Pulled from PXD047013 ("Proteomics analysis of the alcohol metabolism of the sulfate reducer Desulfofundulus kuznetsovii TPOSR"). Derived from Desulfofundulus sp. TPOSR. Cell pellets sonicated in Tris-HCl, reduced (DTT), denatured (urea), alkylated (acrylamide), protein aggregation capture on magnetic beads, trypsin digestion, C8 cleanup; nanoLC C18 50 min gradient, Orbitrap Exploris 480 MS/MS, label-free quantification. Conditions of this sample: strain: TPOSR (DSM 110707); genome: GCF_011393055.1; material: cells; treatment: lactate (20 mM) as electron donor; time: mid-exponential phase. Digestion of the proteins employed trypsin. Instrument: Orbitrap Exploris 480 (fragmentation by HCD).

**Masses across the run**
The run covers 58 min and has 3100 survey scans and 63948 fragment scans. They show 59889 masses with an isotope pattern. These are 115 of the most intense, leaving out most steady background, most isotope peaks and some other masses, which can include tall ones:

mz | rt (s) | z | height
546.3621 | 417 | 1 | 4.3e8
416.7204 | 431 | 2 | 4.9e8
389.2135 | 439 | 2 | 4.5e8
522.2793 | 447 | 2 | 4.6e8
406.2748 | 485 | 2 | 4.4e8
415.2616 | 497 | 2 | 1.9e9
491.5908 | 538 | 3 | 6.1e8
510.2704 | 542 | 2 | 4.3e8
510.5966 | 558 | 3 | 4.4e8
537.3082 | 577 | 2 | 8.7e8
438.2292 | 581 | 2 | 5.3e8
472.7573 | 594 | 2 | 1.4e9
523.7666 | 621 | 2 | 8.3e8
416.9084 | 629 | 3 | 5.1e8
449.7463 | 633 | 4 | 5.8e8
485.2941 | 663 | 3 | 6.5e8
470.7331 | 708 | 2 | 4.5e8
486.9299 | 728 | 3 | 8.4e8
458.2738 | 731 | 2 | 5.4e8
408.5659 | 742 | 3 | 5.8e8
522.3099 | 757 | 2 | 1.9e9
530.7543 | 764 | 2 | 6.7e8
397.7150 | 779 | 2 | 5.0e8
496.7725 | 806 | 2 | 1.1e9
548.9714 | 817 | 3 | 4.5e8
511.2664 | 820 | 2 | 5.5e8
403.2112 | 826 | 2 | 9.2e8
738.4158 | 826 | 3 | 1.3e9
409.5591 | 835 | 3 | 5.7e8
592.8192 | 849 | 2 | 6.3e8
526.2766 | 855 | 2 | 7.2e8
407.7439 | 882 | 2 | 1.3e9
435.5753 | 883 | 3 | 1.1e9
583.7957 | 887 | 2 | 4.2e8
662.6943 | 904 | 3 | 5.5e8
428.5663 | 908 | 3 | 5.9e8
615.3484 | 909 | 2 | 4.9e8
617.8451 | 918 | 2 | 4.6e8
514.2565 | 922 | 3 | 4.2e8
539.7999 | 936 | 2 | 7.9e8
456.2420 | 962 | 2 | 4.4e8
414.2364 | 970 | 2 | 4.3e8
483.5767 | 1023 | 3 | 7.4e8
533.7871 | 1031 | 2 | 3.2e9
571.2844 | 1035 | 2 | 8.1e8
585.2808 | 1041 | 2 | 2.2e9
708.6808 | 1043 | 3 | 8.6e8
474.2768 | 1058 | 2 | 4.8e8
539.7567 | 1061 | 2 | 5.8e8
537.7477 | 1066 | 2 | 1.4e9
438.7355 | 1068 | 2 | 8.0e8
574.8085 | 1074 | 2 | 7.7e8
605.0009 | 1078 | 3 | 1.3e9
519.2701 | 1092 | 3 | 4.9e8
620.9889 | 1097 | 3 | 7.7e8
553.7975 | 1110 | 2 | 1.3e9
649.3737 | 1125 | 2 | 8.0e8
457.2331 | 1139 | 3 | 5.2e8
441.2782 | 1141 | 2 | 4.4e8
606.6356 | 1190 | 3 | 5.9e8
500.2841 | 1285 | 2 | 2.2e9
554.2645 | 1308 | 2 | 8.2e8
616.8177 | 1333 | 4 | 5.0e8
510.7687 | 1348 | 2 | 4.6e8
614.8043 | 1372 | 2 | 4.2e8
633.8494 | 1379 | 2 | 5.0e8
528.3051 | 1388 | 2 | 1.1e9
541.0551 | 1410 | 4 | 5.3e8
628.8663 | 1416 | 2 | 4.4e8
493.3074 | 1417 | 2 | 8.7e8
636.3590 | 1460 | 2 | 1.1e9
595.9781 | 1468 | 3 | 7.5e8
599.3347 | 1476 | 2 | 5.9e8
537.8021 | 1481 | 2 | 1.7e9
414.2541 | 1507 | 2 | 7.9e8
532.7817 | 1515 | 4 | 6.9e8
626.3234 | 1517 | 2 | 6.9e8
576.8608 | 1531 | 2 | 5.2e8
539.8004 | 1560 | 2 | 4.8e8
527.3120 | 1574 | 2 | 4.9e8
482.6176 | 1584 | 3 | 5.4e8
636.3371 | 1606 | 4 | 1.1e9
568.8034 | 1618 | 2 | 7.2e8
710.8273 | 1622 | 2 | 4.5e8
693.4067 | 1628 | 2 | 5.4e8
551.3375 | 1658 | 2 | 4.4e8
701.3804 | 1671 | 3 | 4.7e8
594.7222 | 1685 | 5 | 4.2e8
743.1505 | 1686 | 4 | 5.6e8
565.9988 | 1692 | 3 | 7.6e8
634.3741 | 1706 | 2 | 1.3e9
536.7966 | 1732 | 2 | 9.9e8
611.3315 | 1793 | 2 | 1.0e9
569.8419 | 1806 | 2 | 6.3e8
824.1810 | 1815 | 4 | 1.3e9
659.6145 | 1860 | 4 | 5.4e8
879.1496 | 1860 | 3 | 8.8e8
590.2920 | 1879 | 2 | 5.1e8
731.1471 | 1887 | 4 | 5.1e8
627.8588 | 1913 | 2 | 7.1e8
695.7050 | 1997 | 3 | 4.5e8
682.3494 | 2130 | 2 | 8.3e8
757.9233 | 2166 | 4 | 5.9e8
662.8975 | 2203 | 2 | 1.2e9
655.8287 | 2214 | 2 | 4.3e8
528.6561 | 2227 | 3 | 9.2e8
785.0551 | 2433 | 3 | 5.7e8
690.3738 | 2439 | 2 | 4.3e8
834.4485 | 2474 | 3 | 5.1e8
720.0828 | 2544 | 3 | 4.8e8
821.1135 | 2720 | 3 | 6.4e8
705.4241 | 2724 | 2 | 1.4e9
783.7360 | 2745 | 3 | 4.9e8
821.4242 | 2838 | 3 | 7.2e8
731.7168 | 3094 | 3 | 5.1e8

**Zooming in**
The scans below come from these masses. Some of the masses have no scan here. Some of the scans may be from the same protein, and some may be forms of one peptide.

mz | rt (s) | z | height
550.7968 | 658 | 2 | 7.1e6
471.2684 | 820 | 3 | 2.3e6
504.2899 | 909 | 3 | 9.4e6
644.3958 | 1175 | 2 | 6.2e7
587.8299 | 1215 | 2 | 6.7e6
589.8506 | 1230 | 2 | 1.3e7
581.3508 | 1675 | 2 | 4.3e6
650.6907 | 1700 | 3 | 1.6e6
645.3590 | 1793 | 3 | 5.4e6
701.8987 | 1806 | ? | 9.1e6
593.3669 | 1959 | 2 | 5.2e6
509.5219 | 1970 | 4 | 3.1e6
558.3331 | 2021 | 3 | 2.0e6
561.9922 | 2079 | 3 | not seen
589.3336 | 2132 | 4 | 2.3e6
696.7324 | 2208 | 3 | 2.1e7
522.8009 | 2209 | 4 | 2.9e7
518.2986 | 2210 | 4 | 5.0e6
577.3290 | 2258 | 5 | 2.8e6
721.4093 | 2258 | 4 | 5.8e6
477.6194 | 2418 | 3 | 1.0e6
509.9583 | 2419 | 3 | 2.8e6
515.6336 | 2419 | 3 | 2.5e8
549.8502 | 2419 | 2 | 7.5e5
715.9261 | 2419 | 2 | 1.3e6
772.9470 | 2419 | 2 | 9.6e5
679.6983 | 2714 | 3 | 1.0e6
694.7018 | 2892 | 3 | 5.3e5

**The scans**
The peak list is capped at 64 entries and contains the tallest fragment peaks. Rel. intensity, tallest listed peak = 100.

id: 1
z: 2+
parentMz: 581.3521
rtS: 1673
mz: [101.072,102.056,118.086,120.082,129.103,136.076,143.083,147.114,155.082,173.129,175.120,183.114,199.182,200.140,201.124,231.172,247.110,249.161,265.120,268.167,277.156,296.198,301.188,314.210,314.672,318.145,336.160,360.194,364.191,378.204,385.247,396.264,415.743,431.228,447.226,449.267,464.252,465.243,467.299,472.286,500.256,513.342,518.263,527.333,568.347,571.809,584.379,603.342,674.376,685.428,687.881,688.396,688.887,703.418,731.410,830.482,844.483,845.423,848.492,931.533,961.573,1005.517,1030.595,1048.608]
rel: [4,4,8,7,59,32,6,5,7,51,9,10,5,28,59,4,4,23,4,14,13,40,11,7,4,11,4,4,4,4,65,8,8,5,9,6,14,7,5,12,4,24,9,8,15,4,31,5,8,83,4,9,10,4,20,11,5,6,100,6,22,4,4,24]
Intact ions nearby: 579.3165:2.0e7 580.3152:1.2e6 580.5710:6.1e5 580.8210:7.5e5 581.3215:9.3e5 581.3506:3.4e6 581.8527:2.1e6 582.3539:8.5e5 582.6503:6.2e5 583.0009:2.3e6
Peak labels:
ion	m/z
y1 +V	118.09
y2 +I	231.17
y4 +PG	385.25
y5 +K	513.34
y6 +A	584.38
y7 +T	685.43
y8 +Y	848.49
y9 +I	961.57
y10 +S	1048.61
b2 +IS	201.12
b3 +I	314.21
b9	931.53
y8-H2O	830.48
y8-H2O^2+	415.74
y9-H2O^2+	472.29
y10-H2O	1030.60
b2-H2O	183.11
b3-H2O	296.20
a2	173.13
PG internal	155.08
AK internal	200.14
YT-H2O internal	247.11
IY-CO internal	249.16
YT internal	265.12
PGI internal	268.17
IY internal	277.16
TAK internal	301.19
YTA-H2O internal	318.15
YTA internal	336.16
IYT-H2O internal	360.19
SIY internal	364.19
IYT internal	378.20
KPGI internal	396.26
YTAK internal	464.25
imm(Y)	136.08
Peptide: ISIYTAKPGIV [almost certain, 99%]

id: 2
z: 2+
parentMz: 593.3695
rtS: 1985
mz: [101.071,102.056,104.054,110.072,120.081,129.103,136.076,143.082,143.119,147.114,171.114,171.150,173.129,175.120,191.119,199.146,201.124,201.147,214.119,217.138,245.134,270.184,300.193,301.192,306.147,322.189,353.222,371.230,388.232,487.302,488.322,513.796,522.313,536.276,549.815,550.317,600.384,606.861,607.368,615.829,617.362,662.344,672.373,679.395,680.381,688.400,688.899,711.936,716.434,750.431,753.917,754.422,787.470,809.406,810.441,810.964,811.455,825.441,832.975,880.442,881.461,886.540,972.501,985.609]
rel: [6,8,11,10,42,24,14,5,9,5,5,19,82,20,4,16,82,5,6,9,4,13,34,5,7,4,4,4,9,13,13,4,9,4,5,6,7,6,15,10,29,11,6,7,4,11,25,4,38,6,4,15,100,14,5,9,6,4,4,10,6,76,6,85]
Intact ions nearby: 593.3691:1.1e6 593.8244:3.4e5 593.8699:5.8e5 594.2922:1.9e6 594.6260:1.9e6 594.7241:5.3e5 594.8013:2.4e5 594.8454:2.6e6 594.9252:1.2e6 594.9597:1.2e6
Peak labels:
ion	m/z
y1 +R	175.12
y4 +TLV	488.32
y5 +E	617.36
y6 +V	716.43
y7 +A	787.47
y8 +V	886.54
y9 +V	985.61
b2 +TV	201.12
b3 +V	300.19
a2	173.13
VA-CO internal	143.12
VA internal	171.11
VV-CO internal	171.15
VV internal	199.15
VVA internal	270.18
imm(E)	102.06
Peptide: TVVVAVETLVR [almost certain, 99%]

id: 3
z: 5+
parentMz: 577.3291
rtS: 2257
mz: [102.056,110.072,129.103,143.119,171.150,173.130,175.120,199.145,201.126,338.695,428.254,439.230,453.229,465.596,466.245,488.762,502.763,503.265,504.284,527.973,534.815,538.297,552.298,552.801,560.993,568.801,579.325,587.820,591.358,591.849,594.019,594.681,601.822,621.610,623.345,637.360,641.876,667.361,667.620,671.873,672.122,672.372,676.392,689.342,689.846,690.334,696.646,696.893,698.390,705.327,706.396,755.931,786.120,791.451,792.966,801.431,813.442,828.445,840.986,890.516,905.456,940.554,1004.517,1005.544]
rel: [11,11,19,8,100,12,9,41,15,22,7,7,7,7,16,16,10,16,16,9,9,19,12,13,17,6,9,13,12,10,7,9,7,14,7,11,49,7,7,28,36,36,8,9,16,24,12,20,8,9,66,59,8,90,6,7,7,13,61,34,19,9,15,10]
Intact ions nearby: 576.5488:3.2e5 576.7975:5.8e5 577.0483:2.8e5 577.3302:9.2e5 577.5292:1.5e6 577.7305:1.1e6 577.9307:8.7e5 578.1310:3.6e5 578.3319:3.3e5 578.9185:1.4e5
Peak labels:
ion	m/z
y1 +R	175.12
y3 +YQ	466.25
y4 +L	579.33
y5 +P	676.39
y5^2+	338.70
y6 +H	813.44
y8^2+ +VR	534.82
y9^2+ +L	591.36
y10^2+ +T	641.88
y10^3+	428.25
y11^2+ +E	706.40
y12^2+ +V	755.93
y12^3+	504.28
y13^2+ +A	791.45
y13^3+	527.97
y14^2+ +V	840.99
y14^3+	560.99
y15^2+ +V	890.52
y15^3+	594.02
b2 +VV	199.15
b9	1004.52
b9^2+	502.76
b10^2+ +V	552.30
b11^2+ +V	601.82
a2	171.15
TV-CO internal	173.13
TV internal	201.13
KMDK internal	503.27
imm(E)	102.06
imm(H)	110.07
b10^2+ M+1	552.80
Peptide: VVSDKMDKTVVVAVETLVRHPLYQR [almost certain, 99%]

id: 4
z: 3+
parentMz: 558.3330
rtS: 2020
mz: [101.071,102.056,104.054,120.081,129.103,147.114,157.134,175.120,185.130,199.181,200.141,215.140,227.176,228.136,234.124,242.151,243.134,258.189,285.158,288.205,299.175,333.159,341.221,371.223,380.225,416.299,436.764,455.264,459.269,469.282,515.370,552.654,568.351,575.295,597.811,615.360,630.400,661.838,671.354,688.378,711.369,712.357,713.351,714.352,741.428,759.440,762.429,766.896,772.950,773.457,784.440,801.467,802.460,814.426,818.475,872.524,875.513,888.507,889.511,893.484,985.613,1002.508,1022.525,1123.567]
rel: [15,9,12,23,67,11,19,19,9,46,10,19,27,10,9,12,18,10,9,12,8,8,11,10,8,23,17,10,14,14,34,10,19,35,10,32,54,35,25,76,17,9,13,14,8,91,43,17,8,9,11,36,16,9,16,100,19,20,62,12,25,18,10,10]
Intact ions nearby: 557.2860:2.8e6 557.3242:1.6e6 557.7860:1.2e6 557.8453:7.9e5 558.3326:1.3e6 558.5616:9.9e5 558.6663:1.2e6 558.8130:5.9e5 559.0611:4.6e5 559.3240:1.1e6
Peak labels:
ion	m/z
y1 +R	175.12
y2 +I	288.21
y3 +K	416.30
y4 +V	515.37
y4^2+	258.19
y5 +D	630.40
y6 +E	759.44
y6^2+	380.23
y7 +L	872.52
y7^2+	436.76
y8 +L	985.61
y13^2+	772.95
b5	575.30
b6 +L	688.38
b7 +L	801.47
y3-NH3^2+	200.14
y6-H2O	741.43
y6-H2O^2+	371.22
b6-NH3	671.35
b7-NH3	784.44
precursor-NH3^3+	552.65
LL-CO internal	199.18
LE-CO internal	215.14
LL internal	227.18
NL internal	228.14
LE internal	243.13
NFA internal	333.16
NLL internal	341.22
imm(E)	102.06
imm(F)	120.08
y13^2+ M+1	773.46
Peptide: KNFANLLLEDVKIR [almost certain, 99%]
Probable co-eluting peptide: LAGGVAVIQVGAATETEMKEKK [z=4] - y1 147.11, b2 185.13, b3 242.15, b4 299.18, b6 469.28, b7 568.35, y7 893.48, y8 1022.53, y9 1123.57

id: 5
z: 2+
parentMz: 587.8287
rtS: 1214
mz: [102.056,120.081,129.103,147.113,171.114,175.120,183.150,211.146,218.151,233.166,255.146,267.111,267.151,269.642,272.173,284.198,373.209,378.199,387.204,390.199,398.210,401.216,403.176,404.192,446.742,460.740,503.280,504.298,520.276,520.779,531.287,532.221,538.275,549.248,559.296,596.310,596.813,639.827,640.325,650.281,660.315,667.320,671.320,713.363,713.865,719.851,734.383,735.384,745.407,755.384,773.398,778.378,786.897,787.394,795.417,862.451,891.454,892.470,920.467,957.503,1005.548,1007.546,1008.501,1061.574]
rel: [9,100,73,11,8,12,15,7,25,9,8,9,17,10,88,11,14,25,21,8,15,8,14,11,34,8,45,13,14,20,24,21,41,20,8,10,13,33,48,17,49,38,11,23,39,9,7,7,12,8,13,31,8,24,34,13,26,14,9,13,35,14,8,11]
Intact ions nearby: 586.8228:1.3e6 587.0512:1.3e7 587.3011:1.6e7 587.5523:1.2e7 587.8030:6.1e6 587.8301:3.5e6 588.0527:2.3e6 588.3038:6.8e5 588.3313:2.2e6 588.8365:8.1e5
Peak labels:
ion	m/z
y1 +K	147.11
y2 +A	218.15
y5 +DW(ox)D	650.28
y6 +K	778.38
y7 +I	891.45
y9 +GI	1061.57
y9^2+	531.29
b2 +IG	171.11
b3 +I	284.20
b8	957.50
y1-H2O	129.10
Peptide: IGIIKDW(ox)DAK [about even, 40%]

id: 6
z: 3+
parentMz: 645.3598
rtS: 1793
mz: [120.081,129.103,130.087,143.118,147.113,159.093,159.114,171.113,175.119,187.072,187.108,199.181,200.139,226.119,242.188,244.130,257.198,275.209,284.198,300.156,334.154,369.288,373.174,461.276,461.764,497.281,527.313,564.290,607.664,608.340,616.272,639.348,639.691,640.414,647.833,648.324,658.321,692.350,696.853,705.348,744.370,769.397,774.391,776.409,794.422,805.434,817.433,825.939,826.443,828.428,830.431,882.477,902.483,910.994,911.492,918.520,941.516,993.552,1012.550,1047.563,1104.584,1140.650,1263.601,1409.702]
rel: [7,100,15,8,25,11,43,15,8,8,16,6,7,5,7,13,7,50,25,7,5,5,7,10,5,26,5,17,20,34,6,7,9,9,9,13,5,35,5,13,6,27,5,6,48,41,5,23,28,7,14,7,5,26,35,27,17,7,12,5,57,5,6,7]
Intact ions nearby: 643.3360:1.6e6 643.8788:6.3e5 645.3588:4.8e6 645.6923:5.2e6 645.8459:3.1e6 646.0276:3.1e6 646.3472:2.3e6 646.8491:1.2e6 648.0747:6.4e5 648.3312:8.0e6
Peak labels:
ion	m/z
y1 +K	147.11
y2 +K	275.21
y4 +AD	461.28
y5 +F	608.34
y6 +W	794.42
y7^2+ +K	461.76
y8 +A	993.55
y8^2+	497.28
y10^2+ +WD	647.83
y11 +D	1409.70
y11^2+	705.35
y12^2+ +K	769.40
y13^2+ +I	825.94
y14^2+ +I	882.48
y15^2+ +G	910.99
y15^3+	607.66
b2 +IG	171.11
b3 +I	284.20
b6 +IKD	640.41
b8 +WD	941.52
b9 +A	1012.55
b10 +K	1140.65
b14^2+	830.43
y1-H2O	129.10
y1-NH3	130.09
y2-H2O	257.20
y3-NH3^2+	187.11
y6-H2O	776.41
y13-NH3^2+	817.43
y15-NH3^2+	902.48
a2	143.12
precursor-H2O^3+	639.35
precursor-NH3^3+	639.69
DA internal	187.07
AK internal	200.14
IK internal	242.19
KD internal	244.13
WF internal	334.15
imm(F)	120.08
imm(W)	159.09
y13^2+ M+1	826.44
y15^2+ M+1	911.49
Peptide: IGIIKDWDAKWFADKK [almost certain, 99%]

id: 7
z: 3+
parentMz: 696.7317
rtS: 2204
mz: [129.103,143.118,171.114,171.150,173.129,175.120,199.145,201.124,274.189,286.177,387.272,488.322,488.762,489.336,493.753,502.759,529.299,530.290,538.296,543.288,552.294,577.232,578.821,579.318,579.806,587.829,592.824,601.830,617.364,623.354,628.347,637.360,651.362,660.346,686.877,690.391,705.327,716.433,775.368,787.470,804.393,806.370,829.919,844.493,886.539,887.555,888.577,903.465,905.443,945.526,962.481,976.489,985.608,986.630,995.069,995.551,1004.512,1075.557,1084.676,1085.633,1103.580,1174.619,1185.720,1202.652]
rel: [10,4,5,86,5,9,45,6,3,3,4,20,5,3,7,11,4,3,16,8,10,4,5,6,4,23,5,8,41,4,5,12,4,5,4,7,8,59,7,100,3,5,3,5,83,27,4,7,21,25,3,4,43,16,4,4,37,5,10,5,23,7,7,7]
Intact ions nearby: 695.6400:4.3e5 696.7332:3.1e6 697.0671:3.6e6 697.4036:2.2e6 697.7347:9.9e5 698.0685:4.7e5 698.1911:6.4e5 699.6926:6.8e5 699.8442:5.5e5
Compared with scan 3, this peptide measures about 794.44 Da lighter. Recurring here: scan 3's b2, b9, b9^2+, b10^2+, b11^2+ and y1.
Peak labels:
ion	m/z
y1 +R	175.12
y2 +V	274.19
y3 +L	387.27
y4 +T	488.32
y5 +E	617.36
y6 +V	716.43
y7 +A	787.47
y8 +V	886.54
y9 +V	985.61
y10 +V	1084.68
y11 +T	1185.72
y15^2+	844.49
y17^2+ +SD	945.53
y18^2+ +V	995.07
b2 +VV	199.15
b3 +S	286.18
b5 +DK	529.30
b6 +M	660.35
b7 +D	775.37
b8 +K	903.47
b9 +T	1004.51
b9^2+	502.76
b10 +V	1103.58
b10^2+	552.29
b11 +V	1202.65
b11^2+	601.83
b12^2+ +V	651.36
b13^2+ +A	686.88
b9-H2O^2+	493.75
b10-H2O^2+	543.29
b11-H2O^2+	592.82
a2	171.15
VA-CO internal	143.12
VA internal	171.11
TV-CO internal	173.13
TV internal	201.12
Peptide: VVSDKMDKTVVVAVETLVR [almost certain, 99%]

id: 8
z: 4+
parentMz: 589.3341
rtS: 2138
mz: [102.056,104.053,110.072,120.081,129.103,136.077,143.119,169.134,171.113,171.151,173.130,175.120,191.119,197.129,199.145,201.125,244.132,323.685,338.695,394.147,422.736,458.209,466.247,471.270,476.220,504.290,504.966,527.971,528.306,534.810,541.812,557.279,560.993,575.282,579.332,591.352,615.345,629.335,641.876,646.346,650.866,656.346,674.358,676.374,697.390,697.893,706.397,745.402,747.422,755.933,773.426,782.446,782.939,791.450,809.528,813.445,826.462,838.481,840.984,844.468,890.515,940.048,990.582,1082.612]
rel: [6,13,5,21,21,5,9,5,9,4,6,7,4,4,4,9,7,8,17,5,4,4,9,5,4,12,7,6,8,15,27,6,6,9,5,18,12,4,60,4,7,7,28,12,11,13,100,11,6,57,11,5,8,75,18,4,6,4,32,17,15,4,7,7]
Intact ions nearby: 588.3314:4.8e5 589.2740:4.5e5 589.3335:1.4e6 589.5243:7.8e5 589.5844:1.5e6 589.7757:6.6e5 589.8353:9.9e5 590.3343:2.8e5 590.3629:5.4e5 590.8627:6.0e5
Relative to scan 3, the neutral mass is about 528.30 Da lighter. Shared peaks include scan 3's y11^2+, y12^2+, y12^3+, y13^2+, y13^3+, y14^2+, y14^3+ and y15^2+. Shifted by that mass: that scan's b9 to 476.22 (b4 here).
Peak labels:
ion	m/z
y1 +R	175.12
y3 +YQ	466.25
y4 +L	579.33
y5 +P	676.37
y5^2+	338.70
y6 +H	813.45
y8^2+ +VR	534.81
y9^2+ +L	591.35
y10^2+ +T	641.88
y11^2+ +E	706.40
y11^3+	471.27
y12^2+ +V	755.93
y12^3+	504.29
y13^2+ +A	791.45
y13^3+	527.97
y14^2+ +V	840.98
y14^3+	560.99
y15^2+ +V	890.52
y16^2+ +V	940.05
y17^2+ +T	990.58
b4	476.22
b5 +V	575.28
b6 +V	674.36
b7 +V	773.43
b8 +A	844.47
b8^2+	422.74
y11-H2O^2+	697.39
y12-NH3^2+	747.42
y13-H2O^2+	782.45
y13-NH3^2+	782.94
b4-H2O	458.21
b5-H2O	557.28
b6-H2O	656.35
b8-H2O	826.46
VA-CO internal	143.12
VA internal	171.11
VV-CO internal	171.15
TV-CO internal	173.13
VV internal	199.15
TV internal	201.13
DK internal	244.13
imm(E)	102.06
imm(M)	104.05
imm(H)	110.07
imm(Y)	136.08
y13^3+ M+1	528.31
y11-H2O^2+ M+1	697.89
Peptide: MDKTVVVAVETLVRHPLYQR [almost certain, 99%]

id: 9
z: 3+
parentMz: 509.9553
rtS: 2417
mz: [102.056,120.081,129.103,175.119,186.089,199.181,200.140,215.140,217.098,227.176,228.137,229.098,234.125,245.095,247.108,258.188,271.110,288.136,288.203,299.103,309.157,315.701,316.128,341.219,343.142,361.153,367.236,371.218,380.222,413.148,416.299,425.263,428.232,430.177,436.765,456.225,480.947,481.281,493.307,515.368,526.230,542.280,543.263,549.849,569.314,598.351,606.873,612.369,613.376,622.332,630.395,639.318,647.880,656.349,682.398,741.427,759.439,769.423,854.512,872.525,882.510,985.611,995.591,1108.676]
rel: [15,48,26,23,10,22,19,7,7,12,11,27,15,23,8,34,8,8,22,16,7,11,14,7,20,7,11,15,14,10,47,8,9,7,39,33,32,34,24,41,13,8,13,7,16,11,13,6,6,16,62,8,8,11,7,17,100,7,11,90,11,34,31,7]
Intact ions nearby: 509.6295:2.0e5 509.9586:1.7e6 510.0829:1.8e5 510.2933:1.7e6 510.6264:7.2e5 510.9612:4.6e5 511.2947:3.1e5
Peak labels:
ion	m/z
y1 +R	175.12
y2 +I	288.20
y3 +K	416.30
y4 +V	515.37
y4^2+	258.19
y5 +D	630.40
y5^2+	315.70
y6 +E	759.44
y6^2+	380.22
y7 +L	872.53
y7^2+	436.77
y8 +L	985.61
y8^2+	493.31
y9^2+ +L	549.85
y10^2+ +N	606.87
b2 +N(-nh3)F	245.10
b3 +A	316.13
b4 +N	430.18
b5 +L	543.26
b6 +L	656.35
b7 +L	769.42
y3-NH3^2+	200.14
y5-NH3	613.38
y6-H2O	741.43
y6-H2O^2+	371.22
y7-H2O	854.51
y10-NH3^2+	598.35
b3-NH3	299.10
b4-NH3	413.15
b5-NH3	526.23
b6-NH3	639.32
a2	217.10
a3	288.14
AN internal	186.09
LL-CO internal	199.18
LL internal	227.18
NL internal	228.14
NLL internal	341.22
imm(E)	102.06
imm(F)	120.08
Peptide: N(-nh3)FANLLLEDVKIR [about even, 40%]

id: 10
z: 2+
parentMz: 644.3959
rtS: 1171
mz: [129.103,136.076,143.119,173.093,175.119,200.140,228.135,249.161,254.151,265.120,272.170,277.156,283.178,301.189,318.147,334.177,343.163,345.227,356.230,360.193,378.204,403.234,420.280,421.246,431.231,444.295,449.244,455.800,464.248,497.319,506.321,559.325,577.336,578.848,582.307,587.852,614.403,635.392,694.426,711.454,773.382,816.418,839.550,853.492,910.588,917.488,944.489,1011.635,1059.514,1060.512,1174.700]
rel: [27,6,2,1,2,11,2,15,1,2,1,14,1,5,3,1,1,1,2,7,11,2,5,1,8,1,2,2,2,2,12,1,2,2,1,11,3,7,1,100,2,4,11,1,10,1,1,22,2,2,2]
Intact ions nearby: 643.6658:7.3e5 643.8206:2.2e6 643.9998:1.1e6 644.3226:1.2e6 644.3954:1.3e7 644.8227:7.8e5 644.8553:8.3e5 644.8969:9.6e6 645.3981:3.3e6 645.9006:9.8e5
Peak labels:
ion	m/z
y1 +R	175.12
y3 +IG	345.23
y4 +V	444.30
y6 +GI	614.40
y7 +P	711.45
y7^2+	356.23
y8 +K	839.55
y8^2+	420.28
y9 +A	910.59
y9^2+	455.80
y10 +T	1011.64
y10^2+	506.32
y11 +Y	1174.70
y11^2+	587.85
b2 +IY	277.16
b3 +T	378.20
b4 +A	449.24
b5 +K	577.34
y7-NH3	694.43
y10-H2O^2+	497.32
y11-H2O^2+	578.85
b3-H2O	360.19
b4-H2O	431.23
b5-H2O	559.33
a2	249.16
a4	421.25
precursor-H2O^2+	635.39
TA internal	173.09
AK internal	200.14
YT internal	265.12
KPG internal	283.18
TAK internal	301.19
imm(Y)	136.08
Peptide: IYTAKPGIVIGR [almost certain, 99%]

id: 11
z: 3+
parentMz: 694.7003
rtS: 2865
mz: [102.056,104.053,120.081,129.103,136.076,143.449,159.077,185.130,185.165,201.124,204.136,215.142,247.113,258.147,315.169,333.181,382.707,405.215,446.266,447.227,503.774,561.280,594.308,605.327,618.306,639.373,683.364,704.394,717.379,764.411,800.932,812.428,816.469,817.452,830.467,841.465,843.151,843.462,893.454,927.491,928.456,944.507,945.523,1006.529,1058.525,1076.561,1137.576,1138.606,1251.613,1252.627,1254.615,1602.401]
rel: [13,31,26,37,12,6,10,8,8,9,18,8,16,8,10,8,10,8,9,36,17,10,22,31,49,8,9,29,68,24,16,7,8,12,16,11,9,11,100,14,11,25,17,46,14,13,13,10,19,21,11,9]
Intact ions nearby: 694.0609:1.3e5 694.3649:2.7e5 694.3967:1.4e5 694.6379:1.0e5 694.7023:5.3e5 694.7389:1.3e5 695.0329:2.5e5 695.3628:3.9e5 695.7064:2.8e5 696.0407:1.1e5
Peak labels: no assignments
Peptide: no reliable match
Several fragments fit a peptide of similar m/z: RPEPNVAEIMNIVGDIEGK [z=3] - y2 204.14, y6 618.31, y7 717.38, b7 764.41, y8 830.47, y9 944.51, b9 1006.53, b10 1137.58, b11 1251.61

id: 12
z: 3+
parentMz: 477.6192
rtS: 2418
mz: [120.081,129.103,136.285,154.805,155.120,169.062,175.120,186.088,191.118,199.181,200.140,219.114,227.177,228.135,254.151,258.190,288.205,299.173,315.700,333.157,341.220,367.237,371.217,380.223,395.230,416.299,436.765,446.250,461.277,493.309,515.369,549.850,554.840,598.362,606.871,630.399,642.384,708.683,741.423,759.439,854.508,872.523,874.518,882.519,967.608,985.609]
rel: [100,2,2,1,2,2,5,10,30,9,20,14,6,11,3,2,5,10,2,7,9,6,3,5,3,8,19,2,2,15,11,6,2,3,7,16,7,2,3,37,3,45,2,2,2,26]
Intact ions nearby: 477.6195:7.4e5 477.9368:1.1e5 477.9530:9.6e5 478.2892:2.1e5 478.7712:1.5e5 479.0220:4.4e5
Relative to scan 4, the neutral mass is about 242.14 Da lighter. Shared peaks include that scan's y4, y4^2+, y5, y6, y6^2+, y7, y7^2+ and y8. Moved by the same mass: scan 4's b5 to 333.16 (b3 here).
Peak labels:
ion	m/z
y1 +R	175.12
y2 +I	288.21
y3 +K	416.30
y4 +V	515.37
y4^2+	258.19
y5 +D	630.40
y5^2+	315.70
y6 +E	759.44
y6^2+	380.22
y7 +L	872.52
y7^2+	436.77
y8 +L	985.61
y8^2+	493.31
y9^2+ +L	549.85
y10^2+ +N	606.87
y11^2+ +A	642.38
b2 +FA	219.11
b3 +N	333.16
y3-NH3^2+	200.14
y6-H2O	741.42
y6-H2O^2+	371.22
y7-H2O	854.51
y10-NH3^2+	598.36
a2	191.12
AN internal	186.09
LL-CO internal	199.18
LL internal	227.18
NL internal	228.14
ANL internal	299.17
NLL internal	341.22
imm(F)	120.08
Peptide: FANLLLEDVKIR [almost certain, 99%]

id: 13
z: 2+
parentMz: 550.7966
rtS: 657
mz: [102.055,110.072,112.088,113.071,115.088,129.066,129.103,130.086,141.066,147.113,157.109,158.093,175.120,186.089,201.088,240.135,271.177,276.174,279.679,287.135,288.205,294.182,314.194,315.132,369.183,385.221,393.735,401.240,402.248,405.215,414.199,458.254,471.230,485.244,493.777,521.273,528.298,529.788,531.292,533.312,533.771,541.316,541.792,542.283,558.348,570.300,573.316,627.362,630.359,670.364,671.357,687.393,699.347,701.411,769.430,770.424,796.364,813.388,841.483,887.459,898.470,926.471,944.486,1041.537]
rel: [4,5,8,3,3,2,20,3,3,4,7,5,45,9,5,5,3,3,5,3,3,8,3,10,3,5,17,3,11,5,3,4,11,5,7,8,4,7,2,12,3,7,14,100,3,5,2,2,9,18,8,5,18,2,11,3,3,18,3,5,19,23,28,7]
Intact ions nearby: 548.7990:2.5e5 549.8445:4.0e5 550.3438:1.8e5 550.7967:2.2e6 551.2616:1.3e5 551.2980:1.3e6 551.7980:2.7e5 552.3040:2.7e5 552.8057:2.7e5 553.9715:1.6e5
Peak labels:
ion	m/z
y1 +R	175.12
y2 +L	288.21
y3 +N	402.25
y4 +E	531.29
y5 +V	630.36
y8 +GAE	887.46
y9 +G	944.49
b5	471.23
b6 +V	570.30
b7 +E	699.35
b8 +N	813.39
b9 +L	926.47
y1-H2O	157.11
y1-NH3	158.09
y2-NH3	271.18
y3-NH3	385.22
b8-NH3	796.36
precursor-H2O^2+	541.79
precursor-NH3^2+	542.28
GA internal	129.07
GGA internal	186.09
AE internal	201.09
GGAE internal	315.13
imm(E)	102.06
imm(R-NH3)	112.09
Peptide: RGGAEVENLR [almost certain, 99%]

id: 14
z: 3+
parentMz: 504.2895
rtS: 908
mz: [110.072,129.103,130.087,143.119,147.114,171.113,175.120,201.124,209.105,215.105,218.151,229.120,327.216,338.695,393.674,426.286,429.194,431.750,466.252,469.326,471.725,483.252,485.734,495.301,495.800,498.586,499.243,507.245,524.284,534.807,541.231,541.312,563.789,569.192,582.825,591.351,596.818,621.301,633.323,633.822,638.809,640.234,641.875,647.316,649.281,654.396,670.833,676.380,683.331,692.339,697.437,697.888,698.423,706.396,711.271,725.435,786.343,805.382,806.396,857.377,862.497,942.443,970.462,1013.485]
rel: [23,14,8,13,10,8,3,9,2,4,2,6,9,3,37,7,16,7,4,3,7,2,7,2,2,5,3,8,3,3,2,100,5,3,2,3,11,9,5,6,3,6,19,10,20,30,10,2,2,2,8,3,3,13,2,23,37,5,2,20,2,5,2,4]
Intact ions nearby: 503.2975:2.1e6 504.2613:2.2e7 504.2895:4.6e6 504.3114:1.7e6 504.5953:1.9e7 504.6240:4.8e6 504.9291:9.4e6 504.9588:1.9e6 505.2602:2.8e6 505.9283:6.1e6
Compared with scan 8, the neutral mass is about 843.46 Da lighter. Shared peaks include scan 8's y1, y5, y5^2+, y8^2+, y9^2+, y10^2+ and y11^2+.
Peak labels:
ion	m/z
y1 +R	175.12
y5	676.38
y5^2+	338.70
y8^2+ +VRH	534.81
y9^2+ +L	591.35
y10^2+ +T	641.88
y11^2+ +E	706.40
b2 +VE	229.12
b6	698.42
y11-NH3^2+	697.89
a2	201.12
imm(H)	110.07
Peptide: VETLVRHPLYQR [highly likely, 90%]

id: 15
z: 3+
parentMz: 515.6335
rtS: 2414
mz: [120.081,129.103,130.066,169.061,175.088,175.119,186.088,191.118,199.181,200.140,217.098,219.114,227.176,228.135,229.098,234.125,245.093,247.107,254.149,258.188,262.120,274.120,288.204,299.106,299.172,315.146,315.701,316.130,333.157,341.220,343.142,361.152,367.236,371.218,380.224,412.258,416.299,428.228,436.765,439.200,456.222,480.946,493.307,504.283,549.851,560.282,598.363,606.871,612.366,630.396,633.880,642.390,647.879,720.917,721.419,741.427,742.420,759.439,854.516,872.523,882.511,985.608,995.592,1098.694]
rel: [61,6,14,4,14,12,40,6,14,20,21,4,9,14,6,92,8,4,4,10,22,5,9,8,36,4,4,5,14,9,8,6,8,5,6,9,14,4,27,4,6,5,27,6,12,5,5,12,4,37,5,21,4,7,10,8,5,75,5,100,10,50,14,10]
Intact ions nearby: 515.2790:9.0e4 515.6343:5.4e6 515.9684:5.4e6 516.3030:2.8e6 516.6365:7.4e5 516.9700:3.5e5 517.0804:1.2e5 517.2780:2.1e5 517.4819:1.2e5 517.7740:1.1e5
Against scan 12, this peptide measures about 114.04 Da heavier. The two peak together, so the shorter may have broken off the longer in the ion source. Shared peaks include that scan's y6^2+, y7, y7^2+, y8, y8^2+, y9^2+, y10^2+ and y11^2+. Shifted by that mass: that scan's b2 to 333.16 (b3 here).
Peak labels:
ion	m/z
y1 +R	175.12
y2 +I	288.20
y3 +K	416.30
y4^2+ +V	258.19
y5 +D	630.40
y5^2+	315.70
y6 +E	759.44
y6^2+	380.22
y7 +L	872.52
y7^2+	436.77
y8 +L	985.61
y8^2+	493.31
y9 +L	1098.69
y9^2+	549.85
y10^2+ +N	606.87
y11^2+ +A	642.39
b2 +NF	262.12
b3 +A	333.16
b5 +NL	560.28
y3-NH3^2+	200.14
y6-H2O	741.43
y6-H2O^2+	371.22
y7-H2O	854.52
y10-NH3^2+	598.36
y11-NH3^2+	633.88
b2-NH3	245.09
b3-H2O	315.15
b3-NH3	316.13
a2	234.13
AN internal	186.09
FA-CO internal	191.12
LL-CO internal	199.18
FA internal	219.11
LL internal	227.18
NL internal	228.14
ANL internal	299.17
NLL internal	341.22
ANLL internal	412.26
imm(F)	120.08
Peptide: NFANLLLEDVKIR [almost certain, 99%]

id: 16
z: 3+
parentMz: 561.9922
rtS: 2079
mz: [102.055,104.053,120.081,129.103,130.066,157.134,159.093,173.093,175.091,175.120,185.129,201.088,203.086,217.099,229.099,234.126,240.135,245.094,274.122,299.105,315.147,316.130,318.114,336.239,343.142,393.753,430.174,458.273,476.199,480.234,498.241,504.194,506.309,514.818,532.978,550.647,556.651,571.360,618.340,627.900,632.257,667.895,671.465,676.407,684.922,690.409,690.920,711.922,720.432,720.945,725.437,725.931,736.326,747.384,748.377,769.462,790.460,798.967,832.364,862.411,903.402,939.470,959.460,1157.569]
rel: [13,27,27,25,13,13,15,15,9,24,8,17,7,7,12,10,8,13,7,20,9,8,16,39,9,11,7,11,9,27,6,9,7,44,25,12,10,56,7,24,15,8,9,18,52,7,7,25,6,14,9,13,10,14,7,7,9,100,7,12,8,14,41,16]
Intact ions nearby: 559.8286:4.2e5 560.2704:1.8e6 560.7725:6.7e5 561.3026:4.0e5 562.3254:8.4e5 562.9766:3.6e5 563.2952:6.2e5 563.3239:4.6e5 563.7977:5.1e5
Peak labels:
ion	m/z
y1 +R	175.12
y5	671.47
y5^2+	336.24
y6^2+ +D	393.75
y7^2+ +E	458.27
y8^2+ +L	514.82
y9^2+ +L	571.36
y10^2+ +L	627.90
y11^2+ +N	684.92
b2 +N(-nh3)F	245.09
b3 +A	316.13
b4 +N	430.17
y11-NH3^2+	676.41
y12-NH3^2+	711.92
b3-NH3	299.11
a2	217.10
imm(E)	102.06
imm(F)	120.08
Peptide: N(-nh3)FANLLLEDVKIRR [more likely than not, 70%]

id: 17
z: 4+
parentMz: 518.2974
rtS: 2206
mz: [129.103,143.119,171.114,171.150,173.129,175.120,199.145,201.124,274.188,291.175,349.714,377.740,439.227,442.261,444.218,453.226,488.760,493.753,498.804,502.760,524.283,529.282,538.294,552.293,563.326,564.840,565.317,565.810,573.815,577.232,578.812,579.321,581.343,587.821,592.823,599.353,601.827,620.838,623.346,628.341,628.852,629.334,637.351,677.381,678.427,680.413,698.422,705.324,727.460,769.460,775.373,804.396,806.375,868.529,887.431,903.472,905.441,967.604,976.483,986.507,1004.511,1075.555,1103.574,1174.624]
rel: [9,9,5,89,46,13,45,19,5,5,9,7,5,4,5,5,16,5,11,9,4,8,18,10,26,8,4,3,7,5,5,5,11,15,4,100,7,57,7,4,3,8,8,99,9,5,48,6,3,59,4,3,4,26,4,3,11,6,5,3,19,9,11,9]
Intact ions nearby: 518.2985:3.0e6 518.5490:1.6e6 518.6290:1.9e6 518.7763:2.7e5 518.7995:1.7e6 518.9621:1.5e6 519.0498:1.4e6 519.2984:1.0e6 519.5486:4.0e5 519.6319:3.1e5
Compared with scan 7, the neutral mass is about 18.01 Da lighter. Recurring here: scan 7's b8, b9, b9^2+, b10, b10^2+, b11^2+, y1 and y2. Shifted by that mass: scan 7's y5 to 599.35, y6 to 698.42, y7 to 769.46, y8 to 868.53, y9 to 967.60.
Peak labels:
ion	m/z
y1 +R	175.12
y2 +V	274.19
y5 +ET(-h2o)L	599.35
y6 +V	698.42
y6^2+	349.71
y7 +A	769.46
y8 +V	868.53
y9 +V	967.60
b2 +VV	199.15
b7	775.37
b8 +K	903.47
b9 +T	1004.51
b9^2+	502.76
b10 +V	1103.57
b10^2+	552.29
b11^2+ +V	601.83
y5-H2O	581.34
y5-H2O^2+	291.18
y6-H2O	680.41
b9-H2O	986.51
b9-H2O^2+	493.75
b11-H2O^2+	592.82
a2	171.15
VA-CO internal	143.12
VA internal	171.11
TV-CO internal	173.13
TV internal	201.12
Peptide: VVSDKMDKTVVVAVET(-h2o)LVR [about even, 55%]; VVSDKMDKTVVVAVE(-h2o)TLVR [less likely, 30%]

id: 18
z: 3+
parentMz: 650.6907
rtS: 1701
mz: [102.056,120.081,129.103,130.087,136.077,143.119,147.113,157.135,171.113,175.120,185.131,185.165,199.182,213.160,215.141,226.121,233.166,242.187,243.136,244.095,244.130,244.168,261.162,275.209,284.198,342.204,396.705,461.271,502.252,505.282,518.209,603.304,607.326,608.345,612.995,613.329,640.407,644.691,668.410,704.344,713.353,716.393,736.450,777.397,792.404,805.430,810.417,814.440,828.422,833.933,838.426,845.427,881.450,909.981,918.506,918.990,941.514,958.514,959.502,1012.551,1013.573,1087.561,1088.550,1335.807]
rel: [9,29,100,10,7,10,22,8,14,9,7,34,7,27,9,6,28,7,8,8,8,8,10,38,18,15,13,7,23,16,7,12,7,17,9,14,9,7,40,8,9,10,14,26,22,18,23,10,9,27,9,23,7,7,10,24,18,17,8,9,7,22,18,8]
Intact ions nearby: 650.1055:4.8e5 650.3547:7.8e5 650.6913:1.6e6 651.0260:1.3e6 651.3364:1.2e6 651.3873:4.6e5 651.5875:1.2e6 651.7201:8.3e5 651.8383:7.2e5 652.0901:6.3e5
Peak labels:
ion	m/z
y1 +K	147.11
y2 +K	275.21
y6	810.42
y8^2+ +AK	505.28
y11^2+ +DWD	713.35
y12^2+ +K	777.40
y13^2+ +I	833.93
y15^2+ +GI	918.99
y15^3+	613.00
b2 +IG	171.11
b3 +I	284.20
b6 +IKD	640.41
b8 +WD	941.51
b9 +A	1012.55
b14^2+	838.43
y1-H2O	129.10
y1-NH3	130.09
y6-H2O	792.40
y6-H2O^2+	396.71
y11-H2O^2+	704.34
y15-H2O^2+	909.98
a2	143.12
precursor-H2O^3+	644.69
imm(F)	120.08
y15^3+ M+1	613.33
Peptide: IGIIKDWDAKWFSDKK [almost certain, 99%]
Probable co-eluting peptide: VLEIELTPEEK [z=2] - b2 213.16, b3 342.20, y4 502.25, y5 603.30, y7 845.43, y8 958.51, y9 1087.56

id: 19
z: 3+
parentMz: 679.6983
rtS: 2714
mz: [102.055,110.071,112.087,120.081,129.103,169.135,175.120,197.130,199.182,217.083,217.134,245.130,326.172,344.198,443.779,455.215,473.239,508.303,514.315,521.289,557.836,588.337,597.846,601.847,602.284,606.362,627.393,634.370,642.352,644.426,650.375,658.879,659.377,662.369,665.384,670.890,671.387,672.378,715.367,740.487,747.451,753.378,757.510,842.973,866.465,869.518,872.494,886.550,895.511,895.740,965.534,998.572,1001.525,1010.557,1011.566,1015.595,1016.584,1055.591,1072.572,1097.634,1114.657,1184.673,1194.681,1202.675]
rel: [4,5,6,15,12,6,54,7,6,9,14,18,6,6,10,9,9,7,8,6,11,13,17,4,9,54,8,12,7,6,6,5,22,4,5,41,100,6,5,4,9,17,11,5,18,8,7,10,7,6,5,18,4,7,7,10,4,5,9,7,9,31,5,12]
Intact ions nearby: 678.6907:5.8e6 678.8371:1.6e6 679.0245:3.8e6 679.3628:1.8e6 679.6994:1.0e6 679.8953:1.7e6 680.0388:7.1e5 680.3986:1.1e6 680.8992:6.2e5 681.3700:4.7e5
Peak labels:
ion	m/z
y5	588.34
y6 +A	659.38
y8 +NV	872.49
y9 +E	1001.53
y10 +A	1072.57
b2 +VP	197.13
b3 +E	326.17
b7	753.38
b8 +L	866.47
b9 +V	965.53
y1-H2O	129.10
y6-NH3	642.35
a2	169.14
imm(E)	102.06
Peptide: VPELDAQLVAENVAAQIEK [highly likely, 90%]

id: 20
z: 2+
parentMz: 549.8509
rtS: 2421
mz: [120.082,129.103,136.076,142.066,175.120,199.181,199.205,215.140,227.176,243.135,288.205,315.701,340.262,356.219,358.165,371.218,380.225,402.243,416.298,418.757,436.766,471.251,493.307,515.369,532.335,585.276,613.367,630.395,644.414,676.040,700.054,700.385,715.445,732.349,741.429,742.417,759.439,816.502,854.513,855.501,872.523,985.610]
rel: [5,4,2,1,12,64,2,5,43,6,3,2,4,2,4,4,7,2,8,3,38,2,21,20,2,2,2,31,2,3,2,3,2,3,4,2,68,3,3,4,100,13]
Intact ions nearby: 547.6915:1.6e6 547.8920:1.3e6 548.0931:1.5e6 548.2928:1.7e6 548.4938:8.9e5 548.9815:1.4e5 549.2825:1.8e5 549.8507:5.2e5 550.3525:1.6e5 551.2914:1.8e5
Against scan 12, the neutral mass is about 332.15 Da lighter. The two peak together, so the shorter may have broken off the longer in the ion source. Recurring here: scan 12's y5, y5^2+, y6, y6^2+, y7, y7^2+, y8 and y8^2+.
Peak labels:
ion	m/z
y1 +R	175.12
y2 +I	288.21
y3 +K	416.30
y4 +V	515.37
y5 +D	630.40
y5^2+	315.70
y6 +E	759.44
y6^2+	380.23
y7 +L	872.52
y7^2+	436.77
y8 +L	985.61
y8^2+	493.31
b2 +LL	227.18
b3 +L	340.26
y5-NH3	613.37
y6-H2O	741.43
y6-NH3	742.42
y6-H2O^2+	371.22
y7-H2O	854.51
y7-NH3	855.50
a2	199.18
LE-CO internal	215.14
LE internal	243.14
LLE internal	356.22
LED internal	358.17
Peptide: LLLEDVKIR [almost certain, 99%]

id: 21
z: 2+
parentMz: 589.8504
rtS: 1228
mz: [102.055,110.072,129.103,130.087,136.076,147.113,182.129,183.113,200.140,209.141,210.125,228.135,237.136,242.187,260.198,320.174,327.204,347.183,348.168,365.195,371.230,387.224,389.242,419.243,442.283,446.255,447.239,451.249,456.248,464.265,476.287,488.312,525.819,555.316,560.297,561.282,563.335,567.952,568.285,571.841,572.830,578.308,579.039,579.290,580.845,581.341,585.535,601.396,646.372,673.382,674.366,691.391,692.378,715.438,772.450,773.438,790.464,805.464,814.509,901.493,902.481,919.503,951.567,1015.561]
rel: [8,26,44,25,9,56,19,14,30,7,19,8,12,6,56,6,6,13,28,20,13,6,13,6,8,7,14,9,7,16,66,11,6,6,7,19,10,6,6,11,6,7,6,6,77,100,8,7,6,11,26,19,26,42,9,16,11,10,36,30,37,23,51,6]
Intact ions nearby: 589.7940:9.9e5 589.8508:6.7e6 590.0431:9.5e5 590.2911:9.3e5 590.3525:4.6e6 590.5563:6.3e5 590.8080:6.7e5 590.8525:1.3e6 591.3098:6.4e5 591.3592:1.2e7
Peak labels:
ion	m/z
y1 +K	147.11
y2 +I	260.20
y3 +E	389.24
y4 +V	488.31
y5 +I	601.40
y6 +N	715.44
y7 +V	814.51
y8 +H	951.57
y8^2+	476.29
y9^2+ +V	525.82
b2 +QV	228.14
b3 +H	365.20
b4 +V	464.27
b5 +N	578.31
b6 +I	691.39
b7 +V	790.46
b8 +E	919.50
y1-H2O	129.10
y1-NH3	130.09
y2-H2O	242.19
y3-H2O	371.23
b2-H2O	210.13
b3-H2O	347.18
b3-NH3	348.17
b4-H2O	446.26
b4-NH3	447.24
b5-H2O	560.30
b5-NH3	561.28
b6-H2O	673.38
b6-NH3	674.37
b7-H2O	772.45
b7-NH3	773.44
b7-NH3^2+	387.22
b8-H2O	901.49
b8-NH3	902.48
b8-H2O^2+	451.25
b9-NH3	1015.56
a2	200.14
precursor-H2O^2+	580.85
precursor-NH3^2+	581.34
VH-CO internal	209.14
VH internal	237.14
VNI internal	327.20
NIVE internal	456.25
imm(E)	102.06
imm(H)	110.07
Peptide: QVHVNIVEIK [almost certain, 99%]

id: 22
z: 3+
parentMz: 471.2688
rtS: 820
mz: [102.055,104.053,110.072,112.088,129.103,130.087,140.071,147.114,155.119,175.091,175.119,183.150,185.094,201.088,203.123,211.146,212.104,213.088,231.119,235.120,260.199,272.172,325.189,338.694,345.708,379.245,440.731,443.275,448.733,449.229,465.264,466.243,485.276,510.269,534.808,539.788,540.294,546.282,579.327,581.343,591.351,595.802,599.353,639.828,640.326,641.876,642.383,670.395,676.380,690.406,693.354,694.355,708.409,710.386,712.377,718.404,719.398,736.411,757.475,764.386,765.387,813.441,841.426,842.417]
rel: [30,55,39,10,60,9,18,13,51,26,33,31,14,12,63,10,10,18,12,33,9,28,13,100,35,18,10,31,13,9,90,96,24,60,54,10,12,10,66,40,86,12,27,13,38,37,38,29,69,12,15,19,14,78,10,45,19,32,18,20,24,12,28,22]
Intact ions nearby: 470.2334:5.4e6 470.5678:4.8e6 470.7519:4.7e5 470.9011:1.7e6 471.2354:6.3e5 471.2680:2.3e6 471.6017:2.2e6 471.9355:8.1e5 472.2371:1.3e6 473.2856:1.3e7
Against scan 14, this peptide measures about 99.06 Da lighter. The peaks in common include scan 14's y1, y5, y5^2+, y8^2+, y9^2+ and y10^2+. Shifted by that mass: that scan's b6 to 599.35 (b5 here).
Peak labels:
ion	m/z
y1 +R	175.12
y3 +YQ	466.24
y4 +L	579.33
y5 +P	676.38
y5^2+	338.69
y6 +H	813.44
y7^2+ +R	485.28
y8^2+ +V	534.81
y9^2+ +L	591.35
y10^2+ +T	641.88
b5	599.35
b6 +H	736.41
b2-H2O	213.09
b5-H2O	581.34
b6-H2O	718.40
a1	102.06
precursor-H2O^3+	465.26
PL-CO internal	183.15
PL internal	211.15
HP internal	235.12
imm(H)	110.07
imm(R-NH3)	112.09
y10^2+ M+1	642.38
Peptide: ETLVRHPLYQR [almost certain, 99%]

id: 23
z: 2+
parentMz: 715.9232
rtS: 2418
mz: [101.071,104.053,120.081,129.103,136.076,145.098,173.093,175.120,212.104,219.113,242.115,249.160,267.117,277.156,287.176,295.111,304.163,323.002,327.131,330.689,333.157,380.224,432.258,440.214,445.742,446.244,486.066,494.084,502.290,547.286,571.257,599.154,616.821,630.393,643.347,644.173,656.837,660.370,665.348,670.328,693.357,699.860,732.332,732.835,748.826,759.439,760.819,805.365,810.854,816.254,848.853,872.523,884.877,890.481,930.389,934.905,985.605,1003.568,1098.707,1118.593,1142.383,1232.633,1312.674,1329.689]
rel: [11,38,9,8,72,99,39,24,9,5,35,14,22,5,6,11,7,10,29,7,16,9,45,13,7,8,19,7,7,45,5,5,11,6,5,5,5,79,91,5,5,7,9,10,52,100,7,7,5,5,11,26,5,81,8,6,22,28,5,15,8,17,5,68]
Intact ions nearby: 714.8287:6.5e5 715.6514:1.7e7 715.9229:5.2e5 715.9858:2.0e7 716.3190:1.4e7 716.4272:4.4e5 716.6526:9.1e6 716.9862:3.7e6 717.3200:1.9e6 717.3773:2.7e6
The same neutral mass as scan 12, at another charge and at about the same time. Recurring here: that scan's b2, b3, y1, y5, y6, y6^2+, y7 and y8.
Peak labels:
ion	m/z
y1 +R	175.12
y5	630.39
y6 +E	759.44
y6^2+	380.22
y7 +L	872.52
y8 +L	985.61
b2 +FA	219.11
b3 +N	333.16
b4 +L	446.24
imm(F)	120.08
Peptide: FANLLLEDVKIR [almost certain, 99%]

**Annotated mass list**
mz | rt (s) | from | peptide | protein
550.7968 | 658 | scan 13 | RGGAEVENLR | rpsC
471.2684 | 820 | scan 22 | ETLVRHPLYQR | rpsQ
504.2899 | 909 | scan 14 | VETLVRHPLYQR | rpsQ
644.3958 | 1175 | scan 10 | IYTAKPGIVIGR | rpsC
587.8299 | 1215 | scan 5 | IGIIKDW(ox)DAK (only a guess) | rpsC, if the peptide is right
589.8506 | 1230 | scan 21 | QVHVNIVEIK | rpsC
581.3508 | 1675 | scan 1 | ISIYTAKPGIV | rpsC
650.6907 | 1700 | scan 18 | IGIIKDWDAKWFSDKK | a variant or close relative of rpsC
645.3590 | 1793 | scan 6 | IGIIKDWDAKWFADKK | rpsC
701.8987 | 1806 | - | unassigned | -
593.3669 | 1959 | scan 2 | TVVVAVETLVR | rpsQ
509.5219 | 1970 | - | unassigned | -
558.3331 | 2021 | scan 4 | KNFANLLLEDVKIR | rpsC
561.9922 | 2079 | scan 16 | N(-nh3)FANLLLEDVKIRR (uncertain) | rpsC, if the peptide is right
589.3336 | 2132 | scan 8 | MDKTVVVAVETLVRHPLYQR | rpsQ
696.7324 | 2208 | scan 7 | VVSDKMDKTVVVAVETLVR | rpsQ
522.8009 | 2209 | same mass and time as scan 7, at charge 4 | VVSDKMDKTVVVAVETLVR | rpsQ
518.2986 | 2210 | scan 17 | VVSDKMDKTVVVAVET(-h2o)LVR (site uncertain) | rpsQ
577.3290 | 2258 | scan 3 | VVSDKMDKTVVVAVETLVRHPLYQR | rpsQ
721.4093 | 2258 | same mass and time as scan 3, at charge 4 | VVSDKMDKTVVVAVETLVRHPLYQR | rpsQ
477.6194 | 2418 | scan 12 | FANLLLEDVKIR | rpsC
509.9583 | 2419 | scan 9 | N(-nh3)FANLLLEDVKIR (only a guess) | rpsC, if the peptide is right
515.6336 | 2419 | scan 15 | NFANLLLEDVKIR | rpsC
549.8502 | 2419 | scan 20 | LLLEDVKIR | rpsC
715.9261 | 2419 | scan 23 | FANLLLEDVKIR | rpsC
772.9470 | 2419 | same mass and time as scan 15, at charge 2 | NFANLLLEDVKIR | rpsC
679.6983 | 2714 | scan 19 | VPELDAQLVAENVAAQIEK | rpsC
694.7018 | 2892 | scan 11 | unassigned | -

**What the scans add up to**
- Scans 1, 4, 6, 10, 12, 13, 15, 18, 19, 20, 21 and 23: 11 peptides of Small ribosomal subunit protein uS3 (rpsC, A0A1M6G884, Desulfofundulus thermosubterraneus) or of its close relatives. Scans 5, 9 and 16 may belong here too.
- Scans 2, 3, 7, 8, 14, 17 and 22: 6 peptides of Small ribosomal subunit protein uS17 (rpsQ, A0A1M6G8N6, Desulfofundulus thermosubterraneus). These scans cover residues 14-38 of its 87 residues.